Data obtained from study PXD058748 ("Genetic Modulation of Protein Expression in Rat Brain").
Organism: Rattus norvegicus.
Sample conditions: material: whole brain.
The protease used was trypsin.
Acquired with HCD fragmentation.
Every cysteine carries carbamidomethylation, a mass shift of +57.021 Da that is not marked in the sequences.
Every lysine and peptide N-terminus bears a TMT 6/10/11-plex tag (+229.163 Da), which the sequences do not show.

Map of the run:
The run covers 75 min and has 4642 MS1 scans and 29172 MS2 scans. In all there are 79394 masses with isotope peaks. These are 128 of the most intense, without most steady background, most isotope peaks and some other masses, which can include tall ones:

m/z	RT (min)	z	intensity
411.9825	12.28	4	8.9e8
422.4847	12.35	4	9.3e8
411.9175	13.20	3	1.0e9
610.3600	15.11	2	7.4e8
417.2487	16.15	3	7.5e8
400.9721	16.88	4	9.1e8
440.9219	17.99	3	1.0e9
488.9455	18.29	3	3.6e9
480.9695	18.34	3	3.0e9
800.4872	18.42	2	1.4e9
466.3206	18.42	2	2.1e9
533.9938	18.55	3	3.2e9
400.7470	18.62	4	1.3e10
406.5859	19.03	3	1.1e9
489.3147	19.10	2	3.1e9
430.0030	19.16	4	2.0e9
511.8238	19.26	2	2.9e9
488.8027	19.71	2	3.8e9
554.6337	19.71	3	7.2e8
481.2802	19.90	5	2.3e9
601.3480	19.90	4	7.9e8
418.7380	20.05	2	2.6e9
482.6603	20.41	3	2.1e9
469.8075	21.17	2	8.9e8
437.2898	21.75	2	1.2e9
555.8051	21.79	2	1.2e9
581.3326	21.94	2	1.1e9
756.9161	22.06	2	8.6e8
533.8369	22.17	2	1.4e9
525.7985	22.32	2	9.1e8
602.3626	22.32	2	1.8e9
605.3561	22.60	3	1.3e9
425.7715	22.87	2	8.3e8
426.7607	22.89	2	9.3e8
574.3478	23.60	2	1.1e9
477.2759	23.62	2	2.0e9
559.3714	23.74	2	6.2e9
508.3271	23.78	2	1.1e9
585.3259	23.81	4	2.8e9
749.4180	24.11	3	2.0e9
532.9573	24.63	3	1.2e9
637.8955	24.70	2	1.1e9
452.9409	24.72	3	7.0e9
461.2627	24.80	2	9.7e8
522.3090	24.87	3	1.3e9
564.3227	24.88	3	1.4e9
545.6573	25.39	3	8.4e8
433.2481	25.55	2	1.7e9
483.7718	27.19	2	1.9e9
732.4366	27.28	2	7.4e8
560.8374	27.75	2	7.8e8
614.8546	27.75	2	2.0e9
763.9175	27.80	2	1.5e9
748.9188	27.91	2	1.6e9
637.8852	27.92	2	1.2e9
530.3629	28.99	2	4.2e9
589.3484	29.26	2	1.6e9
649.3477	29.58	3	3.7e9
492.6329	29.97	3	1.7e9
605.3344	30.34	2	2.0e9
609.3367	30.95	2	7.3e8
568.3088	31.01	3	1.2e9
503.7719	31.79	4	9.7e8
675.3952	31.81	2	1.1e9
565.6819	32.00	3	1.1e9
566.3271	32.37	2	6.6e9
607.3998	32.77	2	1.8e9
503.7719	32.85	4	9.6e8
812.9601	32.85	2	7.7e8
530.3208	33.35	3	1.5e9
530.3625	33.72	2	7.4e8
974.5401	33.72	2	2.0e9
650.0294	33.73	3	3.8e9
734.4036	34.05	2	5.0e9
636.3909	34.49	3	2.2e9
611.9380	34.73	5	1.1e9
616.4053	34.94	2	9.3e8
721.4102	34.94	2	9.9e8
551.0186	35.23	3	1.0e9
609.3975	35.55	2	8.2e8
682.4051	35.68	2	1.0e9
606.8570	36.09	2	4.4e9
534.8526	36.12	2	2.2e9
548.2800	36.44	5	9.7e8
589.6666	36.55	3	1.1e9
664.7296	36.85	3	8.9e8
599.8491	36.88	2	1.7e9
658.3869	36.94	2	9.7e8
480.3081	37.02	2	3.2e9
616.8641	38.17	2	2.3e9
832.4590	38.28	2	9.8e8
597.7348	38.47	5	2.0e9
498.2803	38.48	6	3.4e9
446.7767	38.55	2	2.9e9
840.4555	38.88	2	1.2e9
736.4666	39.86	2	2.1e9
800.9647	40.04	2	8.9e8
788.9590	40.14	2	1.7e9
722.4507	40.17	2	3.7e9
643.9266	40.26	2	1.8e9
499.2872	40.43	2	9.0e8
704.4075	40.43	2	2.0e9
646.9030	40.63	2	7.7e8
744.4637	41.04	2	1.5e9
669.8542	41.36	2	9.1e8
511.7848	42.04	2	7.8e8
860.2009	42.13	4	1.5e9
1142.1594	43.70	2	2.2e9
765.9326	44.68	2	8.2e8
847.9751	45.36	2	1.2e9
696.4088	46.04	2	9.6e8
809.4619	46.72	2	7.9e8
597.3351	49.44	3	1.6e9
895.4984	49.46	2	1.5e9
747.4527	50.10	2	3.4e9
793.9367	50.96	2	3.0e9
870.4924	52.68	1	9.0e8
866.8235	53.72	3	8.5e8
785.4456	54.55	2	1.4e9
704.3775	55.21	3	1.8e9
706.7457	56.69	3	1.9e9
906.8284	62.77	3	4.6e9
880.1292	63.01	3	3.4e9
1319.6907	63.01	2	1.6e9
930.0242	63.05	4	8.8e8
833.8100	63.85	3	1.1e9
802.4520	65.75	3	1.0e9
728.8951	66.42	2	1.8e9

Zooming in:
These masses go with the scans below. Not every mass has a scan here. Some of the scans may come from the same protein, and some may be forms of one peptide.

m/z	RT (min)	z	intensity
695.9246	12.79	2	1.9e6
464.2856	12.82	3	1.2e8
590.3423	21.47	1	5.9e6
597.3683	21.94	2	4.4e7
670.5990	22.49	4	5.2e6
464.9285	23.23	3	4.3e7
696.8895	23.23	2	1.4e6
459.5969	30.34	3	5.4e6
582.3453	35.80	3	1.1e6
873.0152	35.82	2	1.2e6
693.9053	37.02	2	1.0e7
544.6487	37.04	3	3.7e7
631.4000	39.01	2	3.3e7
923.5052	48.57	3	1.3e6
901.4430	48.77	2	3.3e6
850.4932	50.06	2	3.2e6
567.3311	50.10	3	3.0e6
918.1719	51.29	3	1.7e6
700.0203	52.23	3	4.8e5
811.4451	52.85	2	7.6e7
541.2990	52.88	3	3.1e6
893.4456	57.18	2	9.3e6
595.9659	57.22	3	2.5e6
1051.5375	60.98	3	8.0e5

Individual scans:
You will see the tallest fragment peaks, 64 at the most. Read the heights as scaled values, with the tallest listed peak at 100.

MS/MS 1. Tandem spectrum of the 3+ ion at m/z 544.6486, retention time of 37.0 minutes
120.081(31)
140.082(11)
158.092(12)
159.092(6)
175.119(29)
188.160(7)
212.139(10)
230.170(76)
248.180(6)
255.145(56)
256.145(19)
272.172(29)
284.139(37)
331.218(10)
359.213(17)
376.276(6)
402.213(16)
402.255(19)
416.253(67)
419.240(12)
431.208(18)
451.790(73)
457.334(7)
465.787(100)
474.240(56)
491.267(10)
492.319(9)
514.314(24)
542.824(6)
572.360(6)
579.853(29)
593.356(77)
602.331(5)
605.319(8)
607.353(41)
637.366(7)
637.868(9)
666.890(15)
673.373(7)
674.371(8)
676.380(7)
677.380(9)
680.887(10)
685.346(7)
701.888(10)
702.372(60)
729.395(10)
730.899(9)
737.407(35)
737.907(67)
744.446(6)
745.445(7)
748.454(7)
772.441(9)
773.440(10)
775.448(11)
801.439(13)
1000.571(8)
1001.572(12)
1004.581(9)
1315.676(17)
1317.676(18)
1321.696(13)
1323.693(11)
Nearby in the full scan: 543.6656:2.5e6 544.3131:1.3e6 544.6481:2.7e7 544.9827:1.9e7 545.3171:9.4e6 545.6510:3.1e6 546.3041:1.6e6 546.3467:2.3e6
Interpretation: EDKVPWFPR (99%)
Protein: Tyrosine 3-monooxygenase (Th, P04177)
Identified fragments: 120.081 -> immonium F | 158.092 -> y1-NH3 | 159.092 -> immonium W | 175.119 -> y1 | 230.170 -> intact tag | 255.145 -> y2-NH3 | 256.145 -> int(PW-CO) | 272.172 -> y2 | 284.139 -> int(PW) | 331.218 -> a1 | 359.213 -> b1 | 402.213 -> y3-NH3 | 416.253 -> b3^2 | 419.240 -> y3 | 431.208 -> int(PWF) | 457.334 -> int(KV) | 465.787 -> b4^2 | 474.240 -> b2 | 514.314 -> b5^2 | 572.360 -> int(DKV) | 579.853 -> y7^2 | 605.319 -> y4 | 607.353 -> b6^2 | 637.366 -> y8^2 | 637.868 -> y8^2 13C | 680.887 -> b7^2 | 685.346 -> y5-NH3 | 702.372 -> y5 | 801.439 -> y6

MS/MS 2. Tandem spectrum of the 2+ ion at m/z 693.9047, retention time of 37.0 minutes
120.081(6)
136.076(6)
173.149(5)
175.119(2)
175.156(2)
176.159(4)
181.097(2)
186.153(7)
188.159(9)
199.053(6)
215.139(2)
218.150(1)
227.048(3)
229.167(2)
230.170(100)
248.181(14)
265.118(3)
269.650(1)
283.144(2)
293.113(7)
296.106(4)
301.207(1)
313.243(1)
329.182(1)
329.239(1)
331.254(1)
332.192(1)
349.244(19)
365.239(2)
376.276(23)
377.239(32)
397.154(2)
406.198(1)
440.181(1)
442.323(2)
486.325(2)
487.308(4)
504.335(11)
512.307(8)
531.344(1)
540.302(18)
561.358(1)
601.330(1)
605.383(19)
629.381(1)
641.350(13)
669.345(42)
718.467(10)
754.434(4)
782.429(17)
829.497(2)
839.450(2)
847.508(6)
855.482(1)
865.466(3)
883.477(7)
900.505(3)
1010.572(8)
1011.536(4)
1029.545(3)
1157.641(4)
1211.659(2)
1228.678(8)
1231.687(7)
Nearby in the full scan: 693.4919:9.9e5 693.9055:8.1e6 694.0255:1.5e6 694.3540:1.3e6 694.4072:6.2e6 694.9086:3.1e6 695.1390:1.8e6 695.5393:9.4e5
Interpretation: FYELTQK (99%)
Protein: 1-phosphatidylinositol 4,5-bisphosphate phosphodiesterase beta-4 (Plcb4, Q9QW07)
Identified fragments: 120.081 -> immonium F | 136.076 -> immonium Y | 215.139 -> int(LT) | 230.170 -> intact tag | 265.118 -> int(YE-CO) | 293.113 -> int(YE) | 349.244 -> a1 | 376.276 -> y1 | 377.239 -> b1 | 406.198 -> int(YEL) | 486.325 -> y2-H2O | 487.308 -> y2-NH3 | 504.335 -> y2 | 512.307 -> a2 | 540.302 -> b2 | 605.383 -> y3 | 641.350 -> a3 | 669.345 -> b3 | 718.467 -> y4 | 754.434 -> a4 | 782.429 -> b4 | 829.497 -> y5-H2O | 847.508 -> y5 | 855.482 -> a5 | 865.466 -> b5-H2O | 883.477 -> b5 | 1010.572 -> y6 | 1011.536 -> b6

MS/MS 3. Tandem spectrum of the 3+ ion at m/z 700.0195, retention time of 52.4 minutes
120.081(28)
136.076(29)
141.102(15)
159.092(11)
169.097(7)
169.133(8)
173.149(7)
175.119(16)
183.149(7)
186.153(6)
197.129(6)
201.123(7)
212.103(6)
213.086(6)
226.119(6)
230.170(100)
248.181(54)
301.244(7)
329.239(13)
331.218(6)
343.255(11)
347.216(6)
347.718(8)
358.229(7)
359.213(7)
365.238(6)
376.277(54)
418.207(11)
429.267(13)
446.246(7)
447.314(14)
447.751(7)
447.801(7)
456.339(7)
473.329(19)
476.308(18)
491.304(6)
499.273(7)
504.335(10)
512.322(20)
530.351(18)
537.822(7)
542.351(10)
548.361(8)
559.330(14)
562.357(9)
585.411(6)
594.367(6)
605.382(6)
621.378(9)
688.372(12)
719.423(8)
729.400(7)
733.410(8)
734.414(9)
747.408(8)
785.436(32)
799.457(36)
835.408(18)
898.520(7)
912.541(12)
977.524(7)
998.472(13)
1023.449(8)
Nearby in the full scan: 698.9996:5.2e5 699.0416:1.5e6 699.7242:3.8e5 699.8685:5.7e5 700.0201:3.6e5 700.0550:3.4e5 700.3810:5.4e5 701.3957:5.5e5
Interpretation: QALQDLLSEYM[+15.9949]NNTGR (90%)
Protein: Catenin alpha-2 (Ctnna2, A0ABK0LFY4)
Identified fragments: 136.076 -> immonium Y | 175.119 -> y1 | 230.170 -> intact tag | 358.229 -> b1 | 429.267 -> b2 | 542.351 -> b3 | 785.436 -> b5 | 898.520 -> b6 | 1023.449 -> y9-CH4SO

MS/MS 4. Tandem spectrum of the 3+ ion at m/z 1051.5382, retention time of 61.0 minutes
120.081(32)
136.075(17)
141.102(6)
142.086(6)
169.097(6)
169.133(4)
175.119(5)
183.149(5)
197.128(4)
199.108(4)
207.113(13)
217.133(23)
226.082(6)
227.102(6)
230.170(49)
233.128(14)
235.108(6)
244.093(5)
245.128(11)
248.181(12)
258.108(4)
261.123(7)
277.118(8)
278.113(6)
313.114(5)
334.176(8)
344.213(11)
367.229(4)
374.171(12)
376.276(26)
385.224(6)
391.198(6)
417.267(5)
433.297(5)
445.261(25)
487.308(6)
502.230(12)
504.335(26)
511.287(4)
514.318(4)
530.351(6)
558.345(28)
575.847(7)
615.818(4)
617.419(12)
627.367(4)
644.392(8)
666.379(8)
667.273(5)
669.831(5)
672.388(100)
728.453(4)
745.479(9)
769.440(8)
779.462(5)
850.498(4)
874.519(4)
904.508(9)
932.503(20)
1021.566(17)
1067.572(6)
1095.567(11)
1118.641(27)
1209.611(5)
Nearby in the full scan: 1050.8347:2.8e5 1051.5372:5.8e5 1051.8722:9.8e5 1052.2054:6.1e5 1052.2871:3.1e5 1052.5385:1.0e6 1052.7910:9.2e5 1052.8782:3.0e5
Interpretation: NTLNPYYNESFSFEVPFEQIQK (99%)
Protein: Synaptotagmin-1 (Syt1, P21707)
Identified fragments: 120.081 -> immonium F | 136.075 -> immonium Y | 169.133 -> int(VP-CO) | 197.128 -> int(VP) | 207.113 -> int(SF-CO) | 217.133 -> int(PF-CO) | 226.082 -> int(NE-H2O) | 230.170 -> intact tag | 233.128 -> int(PY-CO) | 235.108 -> int(SF) | 244.093 -> int(NE) | 245.128 -> int(PF) | 258.108 -> int(EQ) | 261.123 -> int(PY) | 277.118 -> int(FE) | 278.113 -> int(YN) | 344.213 -> b1 | 374.171 -> int(PFE) | 376.276 -> y1 | 417.267 -> a2 | 445.261 -> b2 | 487.308 -> y2-NH3 | 502.230 -> int(PFEQ) | 504.335 -> y2 | 530.351 -> a3 | 558.345 -> b3 | 617.419 -> y3 | 644.392 -> a4 | 667.273 -> int(PYYNE) | 672.388 -> b4 | 728.453 -> y4-NH3 | 745.479 -> y4 | 769.440 -> b5 | 874.519 -> y5 | 904.508 -> a6 | 932.503 -> b6 | 1067.572 -> a7 | 1095.567 -> b7 | 1118.641 -> y7 | 1209.611 -> b8

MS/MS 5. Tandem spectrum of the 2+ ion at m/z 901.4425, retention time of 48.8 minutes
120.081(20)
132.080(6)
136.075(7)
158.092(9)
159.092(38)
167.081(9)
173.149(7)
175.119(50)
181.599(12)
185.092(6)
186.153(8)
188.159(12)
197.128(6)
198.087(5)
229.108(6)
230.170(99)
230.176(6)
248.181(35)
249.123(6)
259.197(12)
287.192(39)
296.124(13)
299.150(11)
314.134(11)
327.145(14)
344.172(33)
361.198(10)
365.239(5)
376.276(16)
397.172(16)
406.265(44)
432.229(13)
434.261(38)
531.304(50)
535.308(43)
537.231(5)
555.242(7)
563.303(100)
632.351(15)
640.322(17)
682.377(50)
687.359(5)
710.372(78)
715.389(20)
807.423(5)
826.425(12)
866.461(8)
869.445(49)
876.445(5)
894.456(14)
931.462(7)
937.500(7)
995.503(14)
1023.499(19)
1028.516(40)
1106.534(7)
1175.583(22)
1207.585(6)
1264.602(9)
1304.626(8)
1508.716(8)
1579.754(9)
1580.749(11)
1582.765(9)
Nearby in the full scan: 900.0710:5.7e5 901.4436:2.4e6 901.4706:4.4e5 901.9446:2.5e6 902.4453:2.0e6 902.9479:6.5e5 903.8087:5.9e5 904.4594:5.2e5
Interpretation: GFEFPSEM[+15.9949]TGIWR (99%)
Protein: Chloride intracellular channel protein 6 (Clic6, Q811Q2)
Identified fragments: 120.081 -> immonium F | 158.092 -> y1-NH3 | 159.092 -> immonium W | 167.081 -> int(PS-H2O) | 175.119 -> y1 | 185.092 -> int(PS) | 230.170 -> intact tag | 259.197 -> a1 | 287.192 -> b1 | 296.124 -> int(PSE-H2O) | 314.134 -> int(PSE) | 344.172 -> y2-NH3 | 361.198 -> y2 | 406.265 -> a2 | 434.261 -> b2 | 531.304 -> y4 | 535.308 -> a3 | 563.303 -> b3 | 632.351 -> y5 | 682.377 -> a4 | 710.372 -> b4 | 715.389 -> y6-CH4SO | 807.423 -> b5 | 866.461 -> a6 | 869.445 -> precursor-CH4SO^2 | 876.445 -> b6-H2O | 894.456 -> b6 | 931.462 -> y8-CH4SO | 995.503 -> a7 | 1023.499 -> b7 | 1028.516 -> y9-CH4SO | 1106.534 -> b8-CH4SO | 1175.583 -> y10-CH4SO | 1207.585 -> b9-CH4SO | 1264.602 -> b10-CH4SO | 1304.626 -> y11-CH4SO

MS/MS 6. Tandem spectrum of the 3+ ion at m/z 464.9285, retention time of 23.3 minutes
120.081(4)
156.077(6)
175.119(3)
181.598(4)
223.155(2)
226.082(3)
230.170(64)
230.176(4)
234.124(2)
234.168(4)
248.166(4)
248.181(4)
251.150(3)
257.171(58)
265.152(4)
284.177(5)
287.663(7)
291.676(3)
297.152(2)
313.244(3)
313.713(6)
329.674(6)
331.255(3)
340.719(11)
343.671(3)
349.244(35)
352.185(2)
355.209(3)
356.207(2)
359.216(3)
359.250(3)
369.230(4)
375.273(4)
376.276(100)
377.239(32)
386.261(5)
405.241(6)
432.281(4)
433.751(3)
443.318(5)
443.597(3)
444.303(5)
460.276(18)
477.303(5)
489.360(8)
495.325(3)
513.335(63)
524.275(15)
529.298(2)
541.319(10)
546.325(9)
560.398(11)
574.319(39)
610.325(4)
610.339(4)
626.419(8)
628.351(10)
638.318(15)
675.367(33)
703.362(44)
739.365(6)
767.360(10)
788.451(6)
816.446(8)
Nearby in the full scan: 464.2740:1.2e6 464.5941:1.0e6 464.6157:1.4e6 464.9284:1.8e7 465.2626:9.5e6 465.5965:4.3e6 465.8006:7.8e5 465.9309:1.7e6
Interpretation: FM[+15.9949]NELHK (99%)
Protein: Synaptotagmin-1 (Syt1, P21707)
Identified fragments: 120.081 -> immonium F | 223.155 -> int(LH-CO) | 230.170 -> intact tag | 251.150 -> int(LH) | 257.171 -> y2^2 | 313.713 -> y3^2 | 349.244 -> a1 | 359.250 -> y1-NH3 | 369.230 -> y4-H2O^2 | 376.276 -> y1 | 377.239 -> b1 | 443.597 -> precursor-CH4SO^3 | 460.276 -> b2-CH4SO | 495.325 -> y2-H2O | 513.335 -> y2 | 524.275 -> b2 | 574.319 -> b3-CH4SO | 610.325 -> a3 | 626.419 -> y3 | 638.318 -> b3 | 703.362 -> b4-CH4SO | 739.365 -> a4 | 767.360 -> b4 | 816.446 -> b5-CH4SO

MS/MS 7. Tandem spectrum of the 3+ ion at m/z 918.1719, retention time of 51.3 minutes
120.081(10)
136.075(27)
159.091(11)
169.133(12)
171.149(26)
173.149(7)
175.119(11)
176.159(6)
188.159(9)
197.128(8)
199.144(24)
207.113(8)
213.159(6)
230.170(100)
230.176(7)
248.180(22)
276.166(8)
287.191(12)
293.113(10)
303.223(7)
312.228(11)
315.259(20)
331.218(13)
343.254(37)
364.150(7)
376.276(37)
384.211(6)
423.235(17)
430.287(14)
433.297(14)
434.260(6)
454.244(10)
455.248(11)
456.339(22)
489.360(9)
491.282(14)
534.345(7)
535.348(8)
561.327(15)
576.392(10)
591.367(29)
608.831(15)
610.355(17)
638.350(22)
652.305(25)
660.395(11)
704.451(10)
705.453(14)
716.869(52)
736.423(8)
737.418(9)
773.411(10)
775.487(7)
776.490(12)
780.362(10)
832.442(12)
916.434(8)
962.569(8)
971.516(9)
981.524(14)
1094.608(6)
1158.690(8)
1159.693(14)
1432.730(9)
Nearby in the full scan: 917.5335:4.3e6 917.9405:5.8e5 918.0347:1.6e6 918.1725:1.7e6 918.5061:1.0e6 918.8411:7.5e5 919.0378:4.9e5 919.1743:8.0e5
Interpretation: TVMVGDRLDTDILLGSTCSLK (99%)
Protein: Glycerol-3-phosphate phosphatase (Pgp, D3ZDK7)
Identified fragments: 230.170 -> intact tag | 303.223 -> a1 | 331.218 -> b1 | 376.276 -> y1 | 430.287 -> b2 | 454.244 -> y6-NH3^2 | 489.360 -> y2 | 561.327 -> b3 | 576.392 -> y3 | 608.831 -> b9^2 | 660.395 -> b4 | 716.869 -> b11^2 | 736.423 -> y4 | 773.411 -> b12^2 | 832.442 -> b6 | 971.516 -> b7-NH3 | 981.524 -> y7 | 1094.608 -> y8 | 1432.730 -> b11

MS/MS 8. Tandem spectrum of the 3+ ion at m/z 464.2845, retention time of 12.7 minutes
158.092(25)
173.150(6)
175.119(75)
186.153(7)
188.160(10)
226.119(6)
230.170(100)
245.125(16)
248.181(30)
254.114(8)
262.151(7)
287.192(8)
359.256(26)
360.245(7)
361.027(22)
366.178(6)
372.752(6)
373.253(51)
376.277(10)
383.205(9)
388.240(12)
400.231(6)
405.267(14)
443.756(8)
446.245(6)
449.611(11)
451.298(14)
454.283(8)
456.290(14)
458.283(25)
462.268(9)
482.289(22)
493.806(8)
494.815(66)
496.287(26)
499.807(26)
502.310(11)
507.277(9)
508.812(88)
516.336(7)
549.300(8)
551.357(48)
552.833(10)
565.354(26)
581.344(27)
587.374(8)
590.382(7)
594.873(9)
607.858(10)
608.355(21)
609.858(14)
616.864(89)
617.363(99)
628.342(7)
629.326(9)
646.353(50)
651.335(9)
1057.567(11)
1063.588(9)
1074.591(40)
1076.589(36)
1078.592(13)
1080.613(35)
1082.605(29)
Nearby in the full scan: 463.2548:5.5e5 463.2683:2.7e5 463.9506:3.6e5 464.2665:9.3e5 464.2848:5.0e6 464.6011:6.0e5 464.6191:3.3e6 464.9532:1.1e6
Interpretation: GTKPSSLSR (99%)
Protein: Tyrosine 3-monooxygenase (Th, P04177)
Identified fragments: 158.092 -> y1-NH3 | 175.119 -> y1 | 230.170 -> intact tag | 245.125 -> y2-NH3 | 262.151 -> y2 | 287.192 -> b1 | 360.245 -> a2 | 373.253 -> b3^2 | 388.240 -> b2 | 456.290 -> b5-H2O^2 | 458.283 -> precursor-H2O^3 | 462.268 -> y4 | 499.807 -> b6-H2O^2 | 502.310 -> y7^2 | 508.812 -> b6^2 | 549.300 -> y5 | 552.833 -> y8^2 | 565.354 -> b7^2 | 628.342 -> y6-H2O | 629.326 -> y6-NH3 | 646.353 -> y6

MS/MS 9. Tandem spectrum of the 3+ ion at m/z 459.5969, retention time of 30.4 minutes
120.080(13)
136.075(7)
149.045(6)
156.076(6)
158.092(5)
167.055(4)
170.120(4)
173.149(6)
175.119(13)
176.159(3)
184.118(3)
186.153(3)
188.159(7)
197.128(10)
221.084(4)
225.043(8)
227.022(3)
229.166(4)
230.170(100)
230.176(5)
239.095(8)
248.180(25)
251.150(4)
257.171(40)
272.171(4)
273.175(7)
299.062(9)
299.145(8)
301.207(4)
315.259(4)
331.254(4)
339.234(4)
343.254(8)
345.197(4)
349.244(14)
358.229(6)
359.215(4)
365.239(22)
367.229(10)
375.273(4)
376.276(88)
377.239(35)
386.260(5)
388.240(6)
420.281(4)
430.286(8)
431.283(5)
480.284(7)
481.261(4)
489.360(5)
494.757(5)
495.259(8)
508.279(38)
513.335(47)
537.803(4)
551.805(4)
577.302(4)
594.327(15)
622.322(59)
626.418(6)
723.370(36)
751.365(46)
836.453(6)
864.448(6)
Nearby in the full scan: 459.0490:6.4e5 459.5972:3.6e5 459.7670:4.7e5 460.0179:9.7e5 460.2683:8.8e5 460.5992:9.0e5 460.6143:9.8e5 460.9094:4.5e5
Against scan 6, this peptide measures about 15.99 Da lighter. Recurring here: scan 6's b1, y1, y2, y2^2 and y3. Moved by the same mass: scan 6's b2 to 508.279, b3 to 622.322, b4 to 751.365.
Interpretation: FMNELHK (99%)
Protein: Synaptotagmin-1 (Syt1, P21707)
Identified fragments: 120.080 -> immonium F | 230.170 -> intact tag | 251.150 -> int(LH) | 257.171 -> y2^2 | 349.244 -> a1 | 376.276 -> y1 | 377.239 -> b1 | 480.284 -> a2 | 508.279 -> b2 | 513.335 -> y2 | 594.327 -> a3 | 622.322 -> b3 | 626.418 -> y3 | 723.370 -> a4 | 751.365 -> b4 | 836.453 -> a5 | 864.448 -> b5

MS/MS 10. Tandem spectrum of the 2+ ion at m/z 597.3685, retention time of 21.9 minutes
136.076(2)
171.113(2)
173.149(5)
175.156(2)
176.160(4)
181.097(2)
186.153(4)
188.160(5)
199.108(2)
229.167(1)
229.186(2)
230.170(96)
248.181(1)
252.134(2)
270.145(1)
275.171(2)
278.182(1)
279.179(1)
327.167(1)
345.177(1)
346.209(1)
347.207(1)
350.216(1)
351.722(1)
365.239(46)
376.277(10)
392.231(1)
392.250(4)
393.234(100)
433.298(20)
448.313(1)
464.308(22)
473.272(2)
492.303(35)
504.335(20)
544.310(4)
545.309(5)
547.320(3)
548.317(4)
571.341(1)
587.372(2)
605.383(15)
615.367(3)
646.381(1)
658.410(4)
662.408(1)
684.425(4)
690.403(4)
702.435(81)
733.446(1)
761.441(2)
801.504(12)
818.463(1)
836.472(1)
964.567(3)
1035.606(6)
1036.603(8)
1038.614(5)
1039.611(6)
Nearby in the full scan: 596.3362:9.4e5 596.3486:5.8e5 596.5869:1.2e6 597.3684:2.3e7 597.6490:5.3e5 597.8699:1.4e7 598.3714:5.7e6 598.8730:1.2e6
Interpretation: YVPTAGK (99%)
Protein: Synaptotagmin-1 (Syt1, P21707) (or a close relative)
Identified fragments: 136.076 -> immonium Y | 171.113 -> int(PT-CO) | 181.097 -> int(PT-H2O) | 199.108 -> int(PT) | 230.170 -> intact tag | 252.134 -> int(PTA-H2O) | 270.145 -> int(PTA) | 327.167 -> int(PTAG) | 351.722 -> y5^2 | 365.239 -> a1 | 376.277 -> y1 | 392.250 -> y6-H2O^2 | 393.234 -> b1 | 433.298 -> y2 | 464.308 -> a2 | 492.303 -> b2 | 504.335 -> y3 | 571.341 -> b3-H2O | 587.372 -> y4-H2O | 605.383 -> y4 | 662.408 -> a4 | 684.425 -> y5-H2O | 690.403 -> b4 | 702.435 -> y5 | 733.446 -> a5 | 761.441 -> b5 | 801.504 -> y6 | 818.463 -> b6

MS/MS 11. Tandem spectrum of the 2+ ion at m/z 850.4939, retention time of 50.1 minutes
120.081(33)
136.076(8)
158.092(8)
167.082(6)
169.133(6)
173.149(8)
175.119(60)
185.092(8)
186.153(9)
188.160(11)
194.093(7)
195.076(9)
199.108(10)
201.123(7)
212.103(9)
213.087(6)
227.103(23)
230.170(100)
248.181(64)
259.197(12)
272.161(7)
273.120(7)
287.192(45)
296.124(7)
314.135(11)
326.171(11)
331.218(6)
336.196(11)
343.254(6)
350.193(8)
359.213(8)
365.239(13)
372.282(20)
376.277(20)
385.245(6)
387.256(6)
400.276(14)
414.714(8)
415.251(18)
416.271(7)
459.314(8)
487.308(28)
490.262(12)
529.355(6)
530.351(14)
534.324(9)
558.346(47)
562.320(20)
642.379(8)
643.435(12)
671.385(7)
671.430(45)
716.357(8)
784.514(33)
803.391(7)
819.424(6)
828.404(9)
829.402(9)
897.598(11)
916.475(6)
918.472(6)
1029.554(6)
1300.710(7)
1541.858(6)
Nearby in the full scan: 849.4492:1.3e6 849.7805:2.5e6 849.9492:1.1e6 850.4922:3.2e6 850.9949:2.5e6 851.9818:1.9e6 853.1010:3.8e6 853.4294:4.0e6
Interpretation: GISALLLSPEVTDR (99%)
Protein: Sodium/calcium exchanger 3 (Slc8a3, P70549)
Identified fragments: 158.092 -> y1-NH3 | 175.119 -> y1 | 230.170 -> intact tag | 259.197 -> a1 | 272.161 -> int(ISA) | 273.120 -> y2-NH3 | 287.192 -> b1 | 296.124 -> int(SPE-H2O) | 314.135 -> int(SPE) | 326.171 -> int(PEV) | 372.282 -> a2 | 385.245 -> int(ISAL) | 400.276 -> b2 | 459.314 -> a3 | 487.308 -> b3 | 490.262 -> y4 | 530.351 -> a4 | 558.346 -> b4 | 643.435 -> a5 | 671.430 -> b5 | 716.357 -> y6 | 784.514 -> b6 | 803.391 -> y7 | 897.598 -> b7 | 916.475 -> y8 | 1029.554 -> y9 | 1300.710 -> y12

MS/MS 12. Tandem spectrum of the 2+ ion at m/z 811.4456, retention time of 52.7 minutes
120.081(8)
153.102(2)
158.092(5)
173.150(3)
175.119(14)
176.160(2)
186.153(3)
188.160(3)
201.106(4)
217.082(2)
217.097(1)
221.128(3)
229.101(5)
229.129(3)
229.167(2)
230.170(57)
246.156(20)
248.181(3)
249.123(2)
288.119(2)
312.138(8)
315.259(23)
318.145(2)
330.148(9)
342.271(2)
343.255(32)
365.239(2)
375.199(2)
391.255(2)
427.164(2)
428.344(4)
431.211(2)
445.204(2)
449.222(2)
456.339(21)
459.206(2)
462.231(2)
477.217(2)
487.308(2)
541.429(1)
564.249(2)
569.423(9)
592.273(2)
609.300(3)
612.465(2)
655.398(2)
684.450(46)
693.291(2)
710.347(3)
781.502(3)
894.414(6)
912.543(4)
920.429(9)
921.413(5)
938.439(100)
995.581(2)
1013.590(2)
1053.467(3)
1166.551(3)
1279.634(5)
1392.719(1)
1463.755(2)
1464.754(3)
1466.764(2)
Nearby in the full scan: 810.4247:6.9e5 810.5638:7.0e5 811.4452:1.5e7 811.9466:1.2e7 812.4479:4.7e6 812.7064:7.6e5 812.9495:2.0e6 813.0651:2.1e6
Interpretation: IILDPMTFSEAR (99%)
Protein: Catenin alpha-2 (Ctnna2, A0ABK0LFY4)
Identified fragments: 120.081 -> immonium F | 158.092 -> y1-NH3 | 175.119 -> y1 | 201.106 -> int(PM-CO) | 217.082 -> int(SE) | 221.128 -> int(TF-CO) | 229.101 -> int(PM) | 229.129 -> y2-NH3 | 230.170 -> intact tag | 246.156 -> y2 | 249.123 -> int(TF) | 288.119 -> int(SEA) | 312.138 -> int(PMT-H2O) | 315.259 -> a1 | 330.148 -> int(PMT) | 343.255 -> b1 | 375.199 -> y3 | 428.344 -> a2 | 445.204 -> y4-NH3 | 456.339 -> b2 | 462.231 -> y4 | 477.217 -> int(PMTF) | 541.429 -> a3 | 564.249 -> int(PMTFS) | 569.423 -> b3 | 592.273 -> y5-NH3 | 609.300 -> y5 | 684.450 -> b4 | 693.291 -> int(PMTFSE) | 710.347 -> y6 | 781.502 -> b5 | 912.543 -> b6 | 920.429 -> y8-H2O | 921.413 -> y8-NH3 | 938.439 -> y8 | 995.581 -> b7-H2O | 1013.590 -> b7 | 1053.467 -> y9 | 1166.551 -> y10 | 1279.634 -> y11

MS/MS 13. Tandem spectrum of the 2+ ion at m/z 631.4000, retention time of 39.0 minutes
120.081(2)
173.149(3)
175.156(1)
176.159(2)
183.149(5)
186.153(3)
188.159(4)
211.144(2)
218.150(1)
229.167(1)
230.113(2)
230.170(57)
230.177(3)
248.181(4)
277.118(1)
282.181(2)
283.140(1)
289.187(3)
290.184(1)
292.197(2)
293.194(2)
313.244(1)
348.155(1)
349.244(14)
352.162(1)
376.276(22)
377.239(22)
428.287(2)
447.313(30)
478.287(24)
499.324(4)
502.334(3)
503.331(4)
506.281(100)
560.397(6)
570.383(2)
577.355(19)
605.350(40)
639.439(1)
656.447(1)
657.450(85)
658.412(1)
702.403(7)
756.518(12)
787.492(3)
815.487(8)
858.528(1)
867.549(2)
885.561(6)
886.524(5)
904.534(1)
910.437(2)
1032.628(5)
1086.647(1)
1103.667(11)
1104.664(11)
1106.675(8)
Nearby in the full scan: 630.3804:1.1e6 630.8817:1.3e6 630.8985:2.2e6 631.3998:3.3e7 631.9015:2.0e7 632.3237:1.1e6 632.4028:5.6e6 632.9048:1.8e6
Interpretation: FEVPIAK (99%)
Protein: COMM domain-containing protein 5 (Commd5, Q9ERR2)
Identified fragments: 120.081 -> immonium F | 183.149 -> int(PI-CO) | 211.144 -> int(PI) | 230.170 -> intact tag | 282.181 -> int(PIA) | 349.244 -> a1 | 376.276 -> y1 | 377.239 -> b1 | 447.313 -> y2 | 478.287 -> a2 | 506.281 -> b2 | 560.397 -> y3 | 577.355 -> a3 | 605.350 -> b3 | 639.439 -> y4-H2O | 657.450 -> y4 | 702.403 -> b4 | 756.518 -> y5 | 787.492 -> a5 | 815.487 -> b5 | 858.528 -> a6 | 867.549 -> y6-H2O | 885.561 -> y6 | 886.524 -> b6

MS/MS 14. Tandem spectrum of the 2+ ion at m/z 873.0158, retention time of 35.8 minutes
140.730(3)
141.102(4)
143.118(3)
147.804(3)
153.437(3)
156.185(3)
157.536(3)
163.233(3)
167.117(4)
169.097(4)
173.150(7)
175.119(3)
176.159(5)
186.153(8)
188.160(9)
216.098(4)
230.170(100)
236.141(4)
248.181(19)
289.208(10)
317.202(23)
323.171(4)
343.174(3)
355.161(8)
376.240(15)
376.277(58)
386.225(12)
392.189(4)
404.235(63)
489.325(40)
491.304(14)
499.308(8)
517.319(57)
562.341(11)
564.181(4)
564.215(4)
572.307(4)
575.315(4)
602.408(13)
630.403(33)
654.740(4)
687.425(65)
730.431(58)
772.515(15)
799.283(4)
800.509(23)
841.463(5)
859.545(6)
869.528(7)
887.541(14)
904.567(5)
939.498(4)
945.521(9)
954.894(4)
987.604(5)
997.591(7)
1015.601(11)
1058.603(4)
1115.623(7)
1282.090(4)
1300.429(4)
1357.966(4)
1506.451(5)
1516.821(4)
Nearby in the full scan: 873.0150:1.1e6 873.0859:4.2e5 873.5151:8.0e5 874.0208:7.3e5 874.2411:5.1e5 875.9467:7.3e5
Interpretation: SSLLGISQPAADK (99%)
Protein: Family with sequence similarity 217, member B (Fam217b, D3ZSF0)
Identified fragments: 141.102 -> int(PA-CO) | 169.097 -> int(PA) | 216.098 -> int(SQ) | 230.170 -> intact tag | 289.208 -> a1 | 317.202 -> b1 | 355.161 -> int(PAAD) | 376.240 -> a2 | 376.277 -> y1 | 386.225 -> b2-H2O | 404.235 -> b2 | 489.325 -> a3 | 491.304 -> y2 | 499.308 -> b3-H2O | 517.319 -> b3 | 562.341 -> y3 | 602.408 -> a4 | 630.403 -> b4 | 687.425 -> b5 | 730.431 -> y5 | 772.515 -> a6 | 800.509 -> b6 | 841.463 -> y6-NH3 | 859.545 -> a7 | 869.528 -> b7-H2O | 887.541 -> b7 | 945.521 -> y7 | 987.604 -> a8 | 997.591 -> b8-H2O | 1015.601 -> b8 | 1058.603 -> y8 | 1115.623 -> y9

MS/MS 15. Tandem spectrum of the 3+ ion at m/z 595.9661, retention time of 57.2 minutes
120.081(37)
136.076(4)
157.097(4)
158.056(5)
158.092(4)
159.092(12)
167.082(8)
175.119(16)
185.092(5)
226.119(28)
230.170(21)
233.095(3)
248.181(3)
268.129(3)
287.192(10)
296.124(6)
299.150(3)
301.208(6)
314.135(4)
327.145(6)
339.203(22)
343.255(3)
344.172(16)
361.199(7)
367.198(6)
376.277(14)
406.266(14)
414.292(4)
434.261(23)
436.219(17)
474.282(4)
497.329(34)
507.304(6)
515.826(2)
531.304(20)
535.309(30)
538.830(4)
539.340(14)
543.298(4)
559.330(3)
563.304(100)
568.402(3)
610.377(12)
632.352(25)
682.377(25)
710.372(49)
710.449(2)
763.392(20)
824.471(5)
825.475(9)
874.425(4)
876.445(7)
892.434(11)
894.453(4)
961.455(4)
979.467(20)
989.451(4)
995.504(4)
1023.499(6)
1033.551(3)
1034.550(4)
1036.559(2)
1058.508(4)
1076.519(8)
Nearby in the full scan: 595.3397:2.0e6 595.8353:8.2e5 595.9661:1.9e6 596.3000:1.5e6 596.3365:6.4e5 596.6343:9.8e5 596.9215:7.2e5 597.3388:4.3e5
Against scan 5, this peptide measures about 15.99 Da lighter. Recurring here: that scan's b3, b4, b6, b7, y1, y2, y4 and y5.
Interpretation: GFEFPSEMTGIWR (99%)
Protein: Chloride intracellular channel protein 6 (Clic6, Q811Q2)
Identified fragments: 120.081 -> immonium F | 157.097 -> int(PS-CO) | 158.092 -> y1-NH3 | 159.092 -> immonium W | 167.082 -> int(PS-H2O) | 175.119 -> y1 | 185.092 -> int(PS) | 230.170 -> intact tag | 233.095 -> int(MT) | 287.192 -> b1 | 296.124 -> int(PSE-H2O) | 314.135 -> int(PSE) | 344.172 -> y2-NH3 | 361.199 -> y2 | 406.266 -> a2 | 434.261 -> b2 | 474.282 -> y3 | 531.304 -> y4 | 535.309 -> a3 | 563.304 -> b3 | 632.352 -> y5 | 682.377 -> a4 | 710.372 -> b4 | 763.392 -> y6 | 874.425 -> y7-H2O | 876.445 -> b6-H2O | 892.434 -> y7 | 894.453 -> b6 | 961.455 -> y8-H2O | 979.467 -> y8 | 995.504 -> a7 | 1023.499 -> b7 | 1058.508 -> y9-H2O | 1076.519 -> y9

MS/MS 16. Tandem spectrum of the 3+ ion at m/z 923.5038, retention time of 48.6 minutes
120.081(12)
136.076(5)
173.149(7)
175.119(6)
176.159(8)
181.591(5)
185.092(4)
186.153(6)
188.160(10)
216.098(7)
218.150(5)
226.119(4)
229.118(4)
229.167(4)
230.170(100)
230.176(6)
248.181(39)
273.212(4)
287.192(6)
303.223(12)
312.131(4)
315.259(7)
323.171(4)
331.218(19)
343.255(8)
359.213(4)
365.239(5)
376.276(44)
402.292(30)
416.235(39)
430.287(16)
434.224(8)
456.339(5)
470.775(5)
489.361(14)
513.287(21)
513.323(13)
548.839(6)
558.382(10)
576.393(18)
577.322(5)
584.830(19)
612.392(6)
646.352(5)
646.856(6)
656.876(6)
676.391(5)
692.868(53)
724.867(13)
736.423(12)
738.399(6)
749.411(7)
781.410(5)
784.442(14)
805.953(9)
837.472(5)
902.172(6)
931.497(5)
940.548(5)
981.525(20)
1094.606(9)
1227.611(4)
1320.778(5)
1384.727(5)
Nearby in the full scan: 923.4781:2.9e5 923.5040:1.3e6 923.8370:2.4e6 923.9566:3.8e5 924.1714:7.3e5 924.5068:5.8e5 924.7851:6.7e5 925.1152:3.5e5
Relative to scan 7, the neutral mass is about 16.00 Da heavier. Recurring here: scan 7's b1, b2, y1, y2, y3, y4, y7 and y8. Moved by the same mass, divided by the ion's charge: that scan's b3 to 577.322, b4 to 676.391, b11^2 to 724.867, b12^2 to 781.410.
Interpretation: TVM[+15.9949]VGDRLDTDILLGSTCSLK (99%)
Protein: Glycerol-3-phosphate phosphatase (Pgp, D3ZDK7)
Identified fragments: 230.170 -> intact tag | 303.223 -> a1 | 331.218 -> b1 | 376.276 -> y1 | 402.292 -> a2 | 430.287 -> b2 | 489.361 -> y2 | 513.323 -> b3-CH4SO | 558.382 -> y3-H2O | 576.393 -> y3 | 577.322 -> b3 | 612.392 -> b4-CH4SO | 676.391 -> b4 | 724.867 -> b11^2 | 736.423 -> y4 | 781.410 -> b12^2 | 784.442 -> b6-CH4SO | 837.472 -> y5 | 902.172 -> precursor-CH4SO^3 | 940.548 -> b7-CH4SO | 981.525 -> y7 | 1094.606 -> y8 | 1320.778 -> y10 | 1384.727 -> b11-CH4SO

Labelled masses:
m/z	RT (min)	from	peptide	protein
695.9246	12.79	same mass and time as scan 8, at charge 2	GTKPSSLSR	Th
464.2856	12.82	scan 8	GTKPSSLSR	Th
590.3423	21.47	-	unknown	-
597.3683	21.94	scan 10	YVPTAGK	Syt1 (or a close relative)
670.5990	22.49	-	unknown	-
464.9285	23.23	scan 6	FM[+15.9949]NELHK	Syt1
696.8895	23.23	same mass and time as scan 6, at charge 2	FM[+15.9949]NELHK	Syt1
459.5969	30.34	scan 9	FMNELHK	Syt1
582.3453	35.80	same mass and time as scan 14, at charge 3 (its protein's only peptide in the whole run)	SSLLGISQPAADK	Fam217b (rests on one peptide)
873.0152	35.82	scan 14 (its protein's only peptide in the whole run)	SSLLGISQPAADK	Fam217b (rests on one peptide)
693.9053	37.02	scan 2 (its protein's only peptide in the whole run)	FYELTQK	Plcb4 (rests on one peptide)
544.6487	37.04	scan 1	EDKVPWFPR	Th
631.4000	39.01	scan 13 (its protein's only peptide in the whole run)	FEVPIAK	Commd5 (rests on one peptide)
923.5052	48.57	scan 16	TVM[+15.9949]VGDRLDTDILLGSTCSLK	Pgp
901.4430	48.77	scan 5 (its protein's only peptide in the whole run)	GFEFPSEM[+15.9949]TGIWR	Clic6 (rests on one peptide)
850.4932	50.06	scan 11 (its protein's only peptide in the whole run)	GISALLLSPEVTDR	Slc8a3 (rests on one peptide)
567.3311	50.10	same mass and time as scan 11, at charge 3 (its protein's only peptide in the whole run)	GISALLLSPEVTDR	Slc8a3 (rests on one peptide)
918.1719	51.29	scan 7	TVMVGDRLDTDILLGSTCSLK	Pgp
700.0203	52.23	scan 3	QALQDLLSEYM[+15.9949]NNTGR	Ctnna2
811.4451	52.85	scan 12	IILDPMTFSEAR	Ctnna2
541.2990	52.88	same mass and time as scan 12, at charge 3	IILDPMTFSEAR	Ctnna2
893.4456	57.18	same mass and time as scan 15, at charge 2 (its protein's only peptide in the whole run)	GFEFPSEMTGIWR	Clic6 (rests on one peptide)
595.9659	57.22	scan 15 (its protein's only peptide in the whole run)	GFEFPSEMTGIWR	Clic6 (rests on one peptide)
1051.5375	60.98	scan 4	NTLNPYYNESFSFEVPFEQIQK	Syt1

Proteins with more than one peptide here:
- Scans 1 and 8: 2 peptides of Tyrosine 3-monooxygenase (Th, P04177). These scans cover residues 91-99 and 161-169 of its 498 residues.
- Scans 3 and 12: 2 peptides of Catenin alpha-2 (Ctnna2, A0ABK0LFY4). These scans cover residues 300-311 and 353-368 of its 966 residues.
- Scans 4, 6, 9 and 10: 3 peptides of Synaptotagmin-1 (Syt1, P21707). These scans cover residues 46-52, 282-288 and 333-354 of its 421 residues. 1 of the peptides could also come from a close relative.